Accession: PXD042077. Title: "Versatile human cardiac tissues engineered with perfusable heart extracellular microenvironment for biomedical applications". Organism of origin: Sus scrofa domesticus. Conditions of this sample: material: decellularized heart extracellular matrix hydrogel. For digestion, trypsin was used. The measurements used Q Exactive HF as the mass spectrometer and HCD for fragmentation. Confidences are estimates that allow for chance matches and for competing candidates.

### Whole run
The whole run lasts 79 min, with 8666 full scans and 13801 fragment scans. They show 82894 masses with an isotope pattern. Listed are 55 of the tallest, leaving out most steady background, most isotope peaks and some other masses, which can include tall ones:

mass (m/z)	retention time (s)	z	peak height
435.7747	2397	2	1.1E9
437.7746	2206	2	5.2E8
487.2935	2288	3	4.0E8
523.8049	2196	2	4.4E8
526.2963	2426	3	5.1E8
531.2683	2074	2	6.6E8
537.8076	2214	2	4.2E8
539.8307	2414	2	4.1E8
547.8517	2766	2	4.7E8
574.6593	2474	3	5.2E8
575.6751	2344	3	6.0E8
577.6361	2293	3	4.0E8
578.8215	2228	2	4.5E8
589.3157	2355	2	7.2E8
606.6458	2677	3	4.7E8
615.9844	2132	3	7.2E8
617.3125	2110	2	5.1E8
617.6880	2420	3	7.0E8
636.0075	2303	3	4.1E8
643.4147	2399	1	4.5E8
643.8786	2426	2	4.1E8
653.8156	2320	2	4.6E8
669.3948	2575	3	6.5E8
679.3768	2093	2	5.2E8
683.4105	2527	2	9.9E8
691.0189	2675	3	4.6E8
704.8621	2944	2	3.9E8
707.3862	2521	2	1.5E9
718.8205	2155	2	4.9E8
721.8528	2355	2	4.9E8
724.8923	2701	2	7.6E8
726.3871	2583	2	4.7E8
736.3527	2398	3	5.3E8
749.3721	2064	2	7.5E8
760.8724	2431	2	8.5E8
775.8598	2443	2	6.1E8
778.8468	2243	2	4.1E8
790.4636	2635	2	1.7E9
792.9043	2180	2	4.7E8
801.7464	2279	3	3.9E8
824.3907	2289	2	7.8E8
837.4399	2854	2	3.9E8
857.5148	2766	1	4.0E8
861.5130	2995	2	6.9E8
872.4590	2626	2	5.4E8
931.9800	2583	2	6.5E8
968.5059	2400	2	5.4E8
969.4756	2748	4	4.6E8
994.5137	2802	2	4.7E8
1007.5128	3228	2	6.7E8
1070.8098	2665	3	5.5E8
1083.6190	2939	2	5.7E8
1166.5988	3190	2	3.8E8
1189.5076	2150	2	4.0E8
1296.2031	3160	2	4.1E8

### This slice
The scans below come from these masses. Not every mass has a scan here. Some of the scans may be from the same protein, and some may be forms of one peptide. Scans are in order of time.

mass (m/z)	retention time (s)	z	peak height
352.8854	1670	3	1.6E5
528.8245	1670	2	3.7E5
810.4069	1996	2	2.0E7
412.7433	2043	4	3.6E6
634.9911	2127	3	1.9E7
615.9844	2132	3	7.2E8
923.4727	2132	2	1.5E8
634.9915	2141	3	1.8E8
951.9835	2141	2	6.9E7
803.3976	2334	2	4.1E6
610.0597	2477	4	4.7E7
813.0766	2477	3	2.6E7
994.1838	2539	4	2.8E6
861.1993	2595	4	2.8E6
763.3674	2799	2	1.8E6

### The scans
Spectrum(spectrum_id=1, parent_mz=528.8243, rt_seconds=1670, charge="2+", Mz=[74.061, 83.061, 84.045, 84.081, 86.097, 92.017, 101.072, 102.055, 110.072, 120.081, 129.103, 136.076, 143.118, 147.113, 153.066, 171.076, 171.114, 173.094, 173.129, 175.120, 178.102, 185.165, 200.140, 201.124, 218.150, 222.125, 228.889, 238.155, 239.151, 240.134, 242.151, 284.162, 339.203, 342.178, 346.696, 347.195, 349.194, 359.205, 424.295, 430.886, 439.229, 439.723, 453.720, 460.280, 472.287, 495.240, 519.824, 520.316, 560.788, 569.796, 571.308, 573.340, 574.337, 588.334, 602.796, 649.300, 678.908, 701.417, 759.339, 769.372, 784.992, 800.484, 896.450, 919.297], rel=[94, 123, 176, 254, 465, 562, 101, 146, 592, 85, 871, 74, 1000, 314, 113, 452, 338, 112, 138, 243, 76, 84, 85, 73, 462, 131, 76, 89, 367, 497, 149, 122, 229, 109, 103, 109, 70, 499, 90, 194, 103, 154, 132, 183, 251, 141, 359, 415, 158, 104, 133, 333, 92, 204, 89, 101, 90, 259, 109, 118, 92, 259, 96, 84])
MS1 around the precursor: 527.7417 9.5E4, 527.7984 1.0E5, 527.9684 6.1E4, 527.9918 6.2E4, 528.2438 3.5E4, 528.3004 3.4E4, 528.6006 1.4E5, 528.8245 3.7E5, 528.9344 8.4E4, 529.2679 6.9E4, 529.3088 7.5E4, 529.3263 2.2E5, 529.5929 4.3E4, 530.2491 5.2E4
Annotation:
y1+	147.113
y2+	218.150
y3+	347.195
y4+	460.280
y5+	588.334
y6+	701.417
y7+	800.484
y1-H2O+	129.103
y2-H2O+	200.140
y2-NH3+	201.124
y4-NH3++	222.125
y5-NH3+	571.308
b2-H2O+	239.151
b2-NH3+	240.134
b3-NH3+	339.203
a1+	101.072
p-H2O++	519.824
p-NH3++	520.316
E-H2O immonium	84.045
K-NH3 immonium	84.081
L/I immonium	86.097
E immonium	102.055
Top candidate: QKVIQLEAK
Estimated confidence: confident
Next best: -

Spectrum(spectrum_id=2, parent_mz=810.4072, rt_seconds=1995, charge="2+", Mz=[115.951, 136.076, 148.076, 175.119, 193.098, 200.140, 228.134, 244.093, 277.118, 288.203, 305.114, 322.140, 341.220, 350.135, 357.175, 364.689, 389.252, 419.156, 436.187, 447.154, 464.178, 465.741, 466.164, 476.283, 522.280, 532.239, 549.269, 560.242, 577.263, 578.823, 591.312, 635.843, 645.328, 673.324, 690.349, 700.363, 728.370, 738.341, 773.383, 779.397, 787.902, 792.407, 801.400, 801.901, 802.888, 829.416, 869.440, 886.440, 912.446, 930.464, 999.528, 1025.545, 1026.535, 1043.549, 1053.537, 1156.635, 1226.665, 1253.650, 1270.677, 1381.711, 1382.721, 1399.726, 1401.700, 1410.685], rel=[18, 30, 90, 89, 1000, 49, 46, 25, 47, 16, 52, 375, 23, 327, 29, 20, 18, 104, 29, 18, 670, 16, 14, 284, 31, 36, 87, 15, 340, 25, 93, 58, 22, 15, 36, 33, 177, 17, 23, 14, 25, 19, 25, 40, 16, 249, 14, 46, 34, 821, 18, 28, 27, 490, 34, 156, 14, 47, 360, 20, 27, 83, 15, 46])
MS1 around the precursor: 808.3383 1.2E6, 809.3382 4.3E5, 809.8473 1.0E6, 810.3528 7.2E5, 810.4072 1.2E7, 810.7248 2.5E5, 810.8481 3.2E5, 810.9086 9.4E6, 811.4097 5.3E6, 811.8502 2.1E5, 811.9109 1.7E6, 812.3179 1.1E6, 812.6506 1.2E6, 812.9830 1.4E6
Annotation:
y1+	175.119
y2+	288.203
y3+	389.252
y4+	476.283
y5+	591.312
y6+	728.370
y6++	364.689
y7+	829.416
y8+	930.464
y8++	465.741
y9+	1043.549
y9++	522.280
y10+	1156.635
y10++	578.823
y11+	1270.677
y11++	635.843
y12+	1399.726
y12++	700.363
b2+	350.135
b3+	464.178
b4+	577.263
b5+	690.349
y9-H2O+	1025.545
y11-NH3+	1253.650
y12-H2O+	1381.711
b3-NH3+	447.154
b5-NH3+	673.324
b6-H2O+	773.383
a1+	193.098
a2+	322.140
a3+	436.187
a4+	549.269
p-H2O++	801.400
int NL-CO	200.140
int NL	228.134
int EN	244.093
int NLI	341.220
int ENL	357.175
Y immonium	136.076
p-H2O++ 13C	801.901
y12-H2O+ 13C	1382.721
Top candidate: (+57.02)-YENLITTHDSTIR
Estimated confidence: leaning
Next best: -

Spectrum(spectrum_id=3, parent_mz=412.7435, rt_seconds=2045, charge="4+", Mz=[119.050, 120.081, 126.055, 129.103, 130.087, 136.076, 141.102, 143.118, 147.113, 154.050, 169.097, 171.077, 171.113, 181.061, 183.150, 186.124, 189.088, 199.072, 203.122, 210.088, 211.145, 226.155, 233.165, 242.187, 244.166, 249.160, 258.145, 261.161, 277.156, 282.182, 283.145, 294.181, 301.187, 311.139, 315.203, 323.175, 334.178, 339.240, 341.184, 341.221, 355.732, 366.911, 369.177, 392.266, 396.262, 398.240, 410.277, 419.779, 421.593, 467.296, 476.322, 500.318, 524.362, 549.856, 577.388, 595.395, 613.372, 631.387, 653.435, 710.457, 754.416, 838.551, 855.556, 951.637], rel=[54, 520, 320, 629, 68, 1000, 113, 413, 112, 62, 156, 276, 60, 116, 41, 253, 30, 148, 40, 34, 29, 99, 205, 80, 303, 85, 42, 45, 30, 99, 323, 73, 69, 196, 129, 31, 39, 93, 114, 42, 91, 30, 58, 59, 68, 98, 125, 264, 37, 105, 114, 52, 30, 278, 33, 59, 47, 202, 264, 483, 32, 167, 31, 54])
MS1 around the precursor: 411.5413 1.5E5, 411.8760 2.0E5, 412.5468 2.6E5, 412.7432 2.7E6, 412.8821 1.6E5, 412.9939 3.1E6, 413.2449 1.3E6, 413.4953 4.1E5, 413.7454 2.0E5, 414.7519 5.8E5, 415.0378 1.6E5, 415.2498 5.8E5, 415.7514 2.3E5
Annotation: none
Top candidate: no confident match

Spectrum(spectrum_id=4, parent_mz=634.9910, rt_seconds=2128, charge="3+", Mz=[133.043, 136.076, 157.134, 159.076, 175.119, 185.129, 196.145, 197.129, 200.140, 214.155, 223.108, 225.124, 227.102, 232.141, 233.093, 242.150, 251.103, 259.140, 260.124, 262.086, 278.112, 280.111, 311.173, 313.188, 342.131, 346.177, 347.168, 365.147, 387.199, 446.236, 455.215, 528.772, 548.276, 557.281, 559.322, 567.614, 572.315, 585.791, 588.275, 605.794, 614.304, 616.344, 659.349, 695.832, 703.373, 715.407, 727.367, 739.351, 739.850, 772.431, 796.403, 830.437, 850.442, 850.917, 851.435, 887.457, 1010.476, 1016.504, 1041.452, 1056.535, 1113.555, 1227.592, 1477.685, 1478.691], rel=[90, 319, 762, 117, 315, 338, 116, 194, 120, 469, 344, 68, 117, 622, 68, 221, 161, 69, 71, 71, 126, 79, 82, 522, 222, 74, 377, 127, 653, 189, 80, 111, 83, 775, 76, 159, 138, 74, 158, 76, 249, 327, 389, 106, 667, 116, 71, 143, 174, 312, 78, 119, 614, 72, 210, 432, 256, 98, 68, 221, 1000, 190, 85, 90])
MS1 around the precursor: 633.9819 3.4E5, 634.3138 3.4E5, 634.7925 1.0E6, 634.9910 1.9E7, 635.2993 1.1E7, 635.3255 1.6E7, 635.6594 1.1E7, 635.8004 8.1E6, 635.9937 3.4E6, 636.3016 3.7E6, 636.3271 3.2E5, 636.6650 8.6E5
Annotation:
y1+	175.119
y3+	387.199
y4+	572.315
y5+	659.349
y6+	772.431
y9+	1113.555
y9++	557.281
y10+	1227.592
y10++	614.304
y11++	695.832
y12+	1477.685
y12++	739.351
b2+	185.129
b3+	313.188
b8+	887.457
b9+	1016.504
y9-H2O++	548.276
y10-NH3++	605.794
y14-H2O++	850.917
a2+	157.134
int IQ-CO	214.155
int SY-CO	223.108
int PE	227.102
int SY-H2O	233.093
int IQ	242.150
int SY	251.103
int YN	278.112
int PED	342.131
int SYN	365.147
int PEDL	455.215
int PEDLSK(+57.02)	727.367
Y immonium	136.076
y12++ 13C	739.850
y12+ 13C	1478.691
Top candidate: AIQISYNPEDLSK(+57.02)PDR
Estimated confidence: leaning
Next best: -

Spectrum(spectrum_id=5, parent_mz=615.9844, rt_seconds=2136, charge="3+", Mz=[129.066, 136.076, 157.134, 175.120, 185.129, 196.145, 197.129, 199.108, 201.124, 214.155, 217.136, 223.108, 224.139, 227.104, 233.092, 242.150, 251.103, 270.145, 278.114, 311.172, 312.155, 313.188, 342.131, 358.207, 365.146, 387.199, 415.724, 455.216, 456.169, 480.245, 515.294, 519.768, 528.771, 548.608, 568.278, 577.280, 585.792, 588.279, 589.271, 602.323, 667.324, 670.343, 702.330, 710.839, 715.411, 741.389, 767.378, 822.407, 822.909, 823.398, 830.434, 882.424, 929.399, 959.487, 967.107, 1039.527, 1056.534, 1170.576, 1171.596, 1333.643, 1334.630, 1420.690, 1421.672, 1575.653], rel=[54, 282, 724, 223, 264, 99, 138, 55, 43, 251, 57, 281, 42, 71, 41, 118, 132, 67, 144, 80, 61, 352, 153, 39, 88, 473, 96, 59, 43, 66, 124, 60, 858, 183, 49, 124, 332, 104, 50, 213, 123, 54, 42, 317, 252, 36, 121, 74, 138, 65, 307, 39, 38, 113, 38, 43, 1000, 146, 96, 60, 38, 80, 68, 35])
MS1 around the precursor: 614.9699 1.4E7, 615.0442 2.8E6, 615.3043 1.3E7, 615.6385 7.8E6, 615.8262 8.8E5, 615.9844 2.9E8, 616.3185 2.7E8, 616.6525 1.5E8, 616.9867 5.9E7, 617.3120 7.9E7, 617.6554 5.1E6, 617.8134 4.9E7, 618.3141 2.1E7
Annotation:
y1+	175.120
y3+	387.199
y4+	515.294
y5+	602.323
y6+	715.411
y6++	358.207
y7+	830.434
y7++	415.724
y8+	959.487
y8++	480.245
y9+	1056.534
y9++	528.771
y10+	1170.576
y10++	585.792
y11+	1333.643
y11++	667.324
y12++	710.839
y13++	767.378
b2+	185.129
b3+	313.188
y9-H2O++	519.768
y10-NH3++	577.280
y12-NH3++	702.330
y14-H2O++	822.407
a2+	157.134
int PE-CO	199.108
int IS	201.124
int IQ-CO	214.155
int SY-CO	223.108
int PE	227.104
int SY-H2O	233.092
int IQ	242.150
int SY	251.103
int YN	278.114
int PED	342.131
int SYN	365.146
int PEDL	455.216
int PEDLSK	670.343
Y immonium	136.076
y14-H2O++ 13C	822.909
Top candidate: AIQISYNPEDLSKPDR
Estimated confidence: confident
Next best: -

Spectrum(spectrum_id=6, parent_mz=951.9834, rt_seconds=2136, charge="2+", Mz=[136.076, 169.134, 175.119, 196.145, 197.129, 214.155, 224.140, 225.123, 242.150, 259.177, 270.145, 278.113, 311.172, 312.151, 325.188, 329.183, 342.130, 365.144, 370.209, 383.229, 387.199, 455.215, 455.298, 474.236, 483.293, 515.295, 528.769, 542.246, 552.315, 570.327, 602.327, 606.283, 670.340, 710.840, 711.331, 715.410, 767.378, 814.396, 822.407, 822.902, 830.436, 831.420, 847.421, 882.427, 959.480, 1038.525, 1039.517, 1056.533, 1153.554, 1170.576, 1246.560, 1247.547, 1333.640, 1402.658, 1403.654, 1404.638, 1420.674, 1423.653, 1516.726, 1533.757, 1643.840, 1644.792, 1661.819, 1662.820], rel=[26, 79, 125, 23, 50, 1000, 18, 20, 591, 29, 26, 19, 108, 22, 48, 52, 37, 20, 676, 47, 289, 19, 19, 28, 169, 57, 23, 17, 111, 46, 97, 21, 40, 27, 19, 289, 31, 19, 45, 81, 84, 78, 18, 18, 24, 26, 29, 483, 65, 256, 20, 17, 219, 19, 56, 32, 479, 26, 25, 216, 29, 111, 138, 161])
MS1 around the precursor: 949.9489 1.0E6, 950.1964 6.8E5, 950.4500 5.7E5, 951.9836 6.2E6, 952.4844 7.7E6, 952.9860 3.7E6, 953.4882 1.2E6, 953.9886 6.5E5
Against scan 5, the neutral mass is about 57.02 Da heavier. Shared peaks include that scan's y7+, y8+, y9+, y9++, y10+, y11+, y12++ and y13++. Shifted by that mass: scan 5's b2+ to 242.150, b3+ to 370.209.
Annotation:
y1+	175.119
y3+	387.199
y4+	515.295
y5+	602.327
y6+	715.410
y7+	830.436
y8+	959.480
y9+	1056.533
y9++	528.769
y10+	1170.576
y11+	1333.640
y12+	1420.674
y12++	710.840
y13+	1533.757
y13++	767.378
y14+	1661.819
b2+	242.150
b3+	370.209
b4+	483.293
b5+	570.327
y9-H2O+	1038.525
y10-NH3+	1153.554
y12-H2O+	1402.658
y12-NH3+	1403.654
y13-NH3+	1516.726
y14-NH3+	1644.792
y14-H2O++	822.407
y14-NH3++	822.902
b2-H2O+	224.140
b5-H2O+	552.315
a2+	214.155
a4+	455.298
int YN	278.113
int QIS-H2O	311.172
int QIS	329.183
int PED	342.130
int SYN	365.144
int PEDL	455.215
int PEDLS	542.246
int PEDLSK	670.340
Y immonium	136.076
y14+ 13C	1662.820
Top candidate: (+57.02)-AIQISYNPEDLSKPDR
Estimated confidence: leaning
Next best: -

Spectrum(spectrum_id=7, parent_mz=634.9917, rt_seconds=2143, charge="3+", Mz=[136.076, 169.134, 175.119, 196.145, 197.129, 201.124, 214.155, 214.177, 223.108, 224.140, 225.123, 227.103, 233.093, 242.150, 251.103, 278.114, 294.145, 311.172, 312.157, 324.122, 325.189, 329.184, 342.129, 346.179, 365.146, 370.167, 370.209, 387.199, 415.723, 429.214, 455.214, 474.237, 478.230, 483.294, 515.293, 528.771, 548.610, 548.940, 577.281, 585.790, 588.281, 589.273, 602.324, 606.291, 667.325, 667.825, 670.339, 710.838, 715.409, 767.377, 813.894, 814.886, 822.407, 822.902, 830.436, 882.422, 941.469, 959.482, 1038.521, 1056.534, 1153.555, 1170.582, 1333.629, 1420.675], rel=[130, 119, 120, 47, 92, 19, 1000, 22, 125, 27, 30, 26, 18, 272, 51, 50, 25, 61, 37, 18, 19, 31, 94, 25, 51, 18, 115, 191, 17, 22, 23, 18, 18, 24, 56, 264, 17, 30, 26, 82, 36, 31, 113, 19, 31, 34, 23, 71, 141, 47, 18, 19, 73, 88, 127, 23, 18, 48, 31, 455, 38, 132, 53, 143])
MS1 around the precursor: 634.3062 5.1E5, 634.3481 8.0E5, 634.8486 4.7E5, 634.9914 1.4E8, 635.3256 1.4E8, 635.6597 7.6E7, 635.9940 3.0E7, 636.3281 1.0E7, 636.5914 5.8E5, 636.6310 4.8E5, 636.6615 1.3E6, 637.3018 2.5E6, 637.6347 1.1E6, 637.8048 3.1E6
Against scan 5, the neutral mass is about 57.02 Da heavier. Shared peaks include scan 5's y9+, y9++, y10+, y10++, y11+, y11++, y12++ and y13++. Moved by the same mass: that scan's b2+ to 242.150, b3+ to 370.209.
Annotation:
y1+	175.119
y3+	387.199
y4+	515.293
y5+	602.324
y6+	715.409
y7+	830.436
y7++	415.723
y8+	959.482
y9+	1056.534
y9++	528.771
y10+	1170.582
y10++	585.790
y11+	1333.629
y11++	667.325
y12+	1420.675
y12++	710.838
y13++	767.377
b2+	242.150
b3+	370.209
b4+	483.294
y3-NH3+	370.167
y8-H2O+	941.469
y9-H2O+	1038.521
y10-NH3+	1153.555
y10-NH3++	577.281
y14-H2O++	822.407
y14-NH3++	822.902
b2-H2O+	224.140
a2+	214.155
int IS	201.124
int SY-CO	223.108
int PE	227.103
int SY-H2O	233.093
int SY	251.103
int YN	278.114
int QIS-H2O	311.172
int PED-H2O	324.122
int QIS	329.184
int PED	342.129
int SYN	365.146
int PEDL	455.214
int ISYN	478.230
int PEDLSK	670.339
Y immonium	136.076
y11++ 13C	667.825
Top candidate: (+57.02)-AIQISYNPEDLSKPDR
Estimated confidence: leaning
Next best: -

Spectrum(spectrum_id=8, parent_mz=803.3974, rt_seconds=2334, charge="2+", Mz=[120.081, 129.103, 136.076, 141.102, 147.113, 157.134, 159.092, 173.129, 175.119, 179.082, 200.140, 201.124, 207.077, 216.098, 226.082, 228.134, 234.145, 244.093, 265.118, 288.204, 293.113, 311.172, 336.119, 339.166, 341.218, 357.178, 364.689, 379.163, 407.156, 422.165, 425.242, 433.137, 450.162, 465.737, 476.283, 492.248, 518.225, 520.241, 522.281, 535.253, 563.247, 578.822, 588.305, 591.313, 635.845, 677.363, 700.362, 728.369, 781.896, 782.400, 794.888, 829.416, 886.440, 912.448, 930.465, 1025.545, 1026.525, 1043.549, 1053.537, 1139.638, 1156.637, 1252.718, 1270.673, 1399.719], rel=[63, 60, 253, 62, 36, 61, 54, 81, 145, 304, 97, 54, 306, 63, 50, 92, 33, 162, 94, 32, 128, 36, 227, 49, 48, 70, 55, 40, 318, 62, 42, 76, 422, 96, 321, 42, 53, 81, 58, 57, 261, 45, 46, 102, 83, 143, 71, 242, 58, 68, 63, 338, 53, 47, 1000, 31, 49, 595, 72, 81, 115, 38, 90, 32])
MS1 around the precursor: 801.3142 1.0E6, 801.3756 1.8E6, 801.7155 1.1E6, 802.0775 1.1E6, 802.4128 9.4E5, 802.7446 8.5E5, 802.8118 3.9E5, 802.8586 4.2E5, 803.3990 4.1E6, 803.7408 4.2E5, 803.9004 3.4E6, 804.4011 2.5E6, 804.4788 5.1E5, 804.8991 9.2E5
Annotation:
y1+	175.119
y2+	288.204
y4+	476.283
y5+	591.313
y6+	728.369
y6++	364.689
y7+	829.416
y8+	930.465
y8++	465.737
y9+	1043.549
y9++	522.281
y10+	1156.637
y10++	578.822
y11+	1270.673
y11++	635.845
y12+	1399.719
y12++	700.362
b1+	207.077
b2+	336.119
b3+	450.162
b4+	563.247
y8-H2O+	912.448
y9-H2O+	1025.545
y9-NH3+	1026.525
b3-NH3+	433.137
a1+	179.082
a3+	422.165
a4+	535.253
p-NH3++	794.888
int NL-CO	200.140
int EN-CO	216.098
int EN-H2O	226.082
int NL	228.134
int EN	244.093
int ENL-H2O	339.166
int NLI	341.218
int ENL	357.178
Y immonium	136.076
Top candidate: (+43.01)-YENLITTHDSTIR
Estimated confidence: fairly confident
Next best: -

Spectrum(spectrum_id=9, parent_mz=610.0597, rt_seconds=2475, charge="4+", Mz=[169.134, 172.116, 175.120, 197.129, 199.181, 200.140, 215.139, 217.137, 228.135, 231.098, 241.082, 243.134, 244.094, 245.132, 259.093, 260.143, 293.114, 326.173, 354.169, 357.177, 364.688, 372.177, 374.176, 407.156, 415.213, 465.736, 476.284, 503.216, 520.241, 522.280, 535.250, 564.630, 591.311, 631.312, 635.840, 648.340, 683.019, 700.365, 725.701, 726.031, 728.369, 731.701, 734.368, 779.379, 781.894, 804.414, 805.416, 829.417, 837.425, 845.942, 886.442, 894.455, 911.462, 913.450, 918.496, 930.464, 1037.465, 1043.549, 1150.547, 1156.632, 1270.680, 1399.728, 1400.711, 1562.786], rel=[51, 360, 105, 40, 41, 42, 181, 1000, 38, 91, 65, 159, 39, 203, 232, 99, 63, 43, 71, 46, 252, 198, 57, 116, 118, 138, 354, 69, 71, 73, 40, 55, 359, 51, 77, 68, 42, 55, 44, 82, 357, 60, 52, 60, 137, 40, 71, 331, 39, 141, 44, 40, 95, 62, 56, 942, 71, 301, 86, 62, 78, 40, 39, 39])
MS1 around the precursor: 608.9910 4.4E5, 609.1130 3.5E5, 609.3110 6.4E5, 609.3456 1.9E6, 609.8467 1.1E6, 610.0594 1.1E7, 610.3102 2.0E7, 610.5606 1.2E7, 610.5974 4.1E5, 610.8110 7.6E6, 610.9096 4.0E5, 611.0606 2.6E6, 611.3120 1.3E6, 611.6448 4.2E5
Against scan 8, the neutral mass is about 831.43 Da heavier. The peaks in common include that scan's y8++, y9+, y9++, y10+, y11+, y11++, y12+ and y12++.
Annotation:
y1+	175.120
y4+	476.284
y5+	591.311
y6+	728.369
y6++	364.688
y7+	829.417
y7++	415.213
y8+	930.464
y8++	465.736
y9+	1043.549
y9++	522.280
y10+	1156.632
y11+	1270.680
y11++	635.840
y12+	1399.728
y12++	700.365
y13+	1562.786
y13++	781.894
y14++	845.942
y15++	911.462
y18+++	731.701
b2+	245.132
b3+	374.176
b4+	503.216
y14-NH3++	837.425
a2+	217.137
int IT-H2O	197.129
int NL-CO	200.140
int IT	215.139
int NL	228.135
int EE-CO	231.098
int EE-H2O	241.082
int LE	243.134
int EN	244.094
int EE	259.093
int MK	260.143
int YE	293.114
int LEE-H2O	354.169
int ENL	357.177
int LEE	372.177
int YEN	407.156
int YENL	520.241
int KYEN	535.250
Top candidate: MLEEIMKYENLITTHDSTIR
Estimated confidence: confident
Next best: -

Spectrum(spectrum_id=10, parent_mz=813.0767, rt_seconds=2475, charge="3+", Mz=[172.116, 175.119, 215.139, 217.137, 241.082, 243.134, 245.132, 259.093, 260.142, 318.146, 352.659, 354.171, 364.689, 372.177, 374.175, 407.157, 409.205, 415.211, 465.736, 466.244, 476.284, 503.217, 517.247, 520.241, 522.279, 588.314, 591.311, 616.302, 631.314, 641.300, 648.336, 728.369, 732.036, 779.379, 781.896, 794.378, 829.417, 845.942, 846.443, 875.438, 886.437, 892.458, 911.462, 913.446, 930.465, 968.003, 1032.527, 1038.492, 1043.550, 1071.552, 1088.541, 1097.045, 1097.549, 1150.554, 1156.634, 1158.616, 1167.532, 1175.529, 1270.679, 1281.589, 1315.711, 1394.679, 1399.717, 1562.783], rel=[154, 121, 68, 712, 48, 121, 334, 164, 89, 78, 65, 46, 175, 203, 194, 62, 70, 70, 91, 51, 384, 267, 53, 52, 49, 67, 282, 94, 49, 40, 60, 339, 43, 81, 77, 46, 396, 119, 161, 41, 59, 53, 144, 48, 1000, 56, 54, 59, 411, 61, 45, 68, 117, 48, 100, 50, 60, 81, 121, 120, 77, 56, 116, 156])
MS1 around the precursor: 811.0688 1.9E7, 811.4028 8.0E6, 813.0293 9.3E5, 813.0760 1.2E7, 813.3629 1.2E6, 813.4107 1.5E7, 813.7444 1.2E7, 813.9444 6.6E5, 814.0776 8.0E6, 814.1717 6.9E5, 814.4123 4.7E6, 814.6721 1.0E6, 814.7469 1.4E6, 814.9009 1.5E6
The same neutral mass as scan 9, in a different charge state and at about the same time. Recurring here: that scan's y9++, y10+, y11+, y12+, y13+, y13++, y14++ and y15++.
Annotation:
y1+	175.119
y4+	476.284
y5+	591.311
y6+	728.369
y6++	364.689
y7+	829.417
y7++	415.211
y8+	930.465
y8++	465.736
y9+	1043.550
y9++	522.279
y10+	1156.634
y11+	1270.679
y12+	1399.717
y13+	1562.783
y13++	781.896
y14++	845.942
y15++	911.462
y16++	968.003
y17++	1032.527
y18++	1097.045
b2+	245.132
b3+	374.175
b4+	503.217
b5+	616.302
b7+	875.438
b8+	1038.492
b10+	1281.589
b10++	641.300
b11+	1394.679
y8-NH3+	913.446
y18-NH3++	1088.541
a2+	217.137
int IT	215.139
int EE-H2O	241.082
int LE	243.134
int EE	259.093
int MK	260.142
int LEE	372.177
int YEN	407.157
int YENL	520.241
y14++ 13C	846.443
y18++ 13C	1097.549
Top candidate: MLEEIMKYENLITTHDSTIR
Estimated confidence: confident
Next best: -

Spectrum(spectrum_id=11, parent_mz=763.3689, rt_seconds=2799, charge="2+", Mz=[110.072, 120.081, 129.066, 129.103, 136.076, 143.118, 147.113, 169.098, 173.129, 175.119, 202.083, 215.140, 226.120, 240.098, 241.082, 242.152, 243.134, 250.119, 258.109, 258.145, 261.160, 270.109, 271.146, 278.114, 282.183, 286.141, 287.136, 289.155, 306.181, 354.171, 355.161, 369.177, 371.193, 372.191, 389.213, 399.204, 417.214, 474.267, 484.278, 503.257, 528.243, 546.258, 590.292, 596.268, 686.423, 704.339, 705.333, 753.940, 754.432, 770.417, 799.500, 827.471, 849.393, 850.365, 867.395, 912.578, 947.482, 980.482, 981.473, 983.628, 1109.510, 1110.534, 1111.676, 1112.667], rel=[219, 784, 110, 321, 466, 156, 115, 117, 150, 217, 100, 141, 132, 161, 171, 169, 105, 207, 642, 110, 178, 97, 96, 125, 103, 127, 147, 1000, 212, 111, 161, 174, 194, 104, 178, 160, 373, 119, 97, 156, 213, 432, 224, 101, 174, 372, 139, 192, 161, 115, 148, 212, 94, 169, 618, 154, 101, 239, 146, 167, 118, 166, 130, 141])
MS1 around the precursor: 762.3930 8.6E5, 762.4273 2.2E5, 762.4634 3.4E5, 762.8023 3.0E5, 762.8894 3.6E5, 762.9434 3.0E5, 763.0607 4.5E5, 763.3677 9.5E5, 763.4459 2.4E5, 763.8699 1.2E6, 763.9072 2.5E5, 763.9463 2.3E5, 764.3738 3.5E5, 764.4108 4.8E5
Annotation:
y1+	147.113
y3+	389.213
y4+	503.257
y5+	590.292
y6+	704.339
y7+	867.395
y8+	980.482
y9+	1109.510
b2+	289.155
b3+	417.214
b4+	546.258
y1-H2O+	129.103
y2-NH3+	258.145
y3-NH3+	372.191
y7-H2O+	849.393
y7-NH3+	850.365
b2-H2O+	271.146
b3-H2O+	399.204
b4-H2O+	528.243
a2+	261.160
int NS	202.083
int EI-CO	215.140
int QE-H2O	240.098
int LQ	242.152
int EI	243.134
int YN-CO	250.119
int QE	258.109
int YN	278.114
int LQE	371.193
int LQEI	484.278
F immonium	120.081
Y immonium	136.076
Top candidate: (+27.99)-FLQEIYNSNNQK
Estimated confidence: fairly confident
Next best: -

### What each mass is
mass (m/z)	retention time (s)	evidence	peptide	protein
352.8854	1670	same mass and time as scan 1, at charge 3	QKVIQLEAK	FGG
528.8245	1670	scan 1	QKVIQLEAK	FGG
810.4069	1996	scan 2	(+57.02)-YENLITTHDSTIR (uncertain)	FGG, if the peptide is right
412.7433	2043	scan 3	unknown	-
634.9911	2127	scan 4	AIQISYNPEDLSK(+57.02)PDR (uncertain)	FGG, if the peptide is right
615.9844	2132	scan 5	AIQISYNPEDLSKPDR	FGG
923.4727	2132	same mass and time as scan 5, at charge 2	AIQISYNPEDLSKPDR	FGG
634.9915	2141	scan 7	(+57.02)-AIQISYNPEDLSKPDR (uncertain)	FGG, if the peptide is right
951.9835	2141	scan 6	(+57.02)-AIQISYNPEDLSKPDR (uncertain)	FGG, if the peptide is right
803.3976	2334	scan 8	(+43.01)-YENLITTHDSTIR	FGG
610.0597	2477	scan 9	MLEEIMKYENLITTHDSTIR	FGG
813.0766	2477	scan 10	MLEEIMKYENLITTHDSTIR	FGG
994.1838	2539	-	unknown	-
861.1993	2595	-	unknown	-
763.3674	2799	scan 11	(+27.99)-FLQEIYNSNNQK	FGG

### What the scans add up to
- Scans 1, 5, 8, 9, 10 and 11: 5 peptides of Fibrinogen gamma chain (FGG, A0A8D1JIK3). These scans cover residues 90-105, 116-147 and 153-161 of its 454 residues. Scans 2, 4, 6 and 7 may belong here too.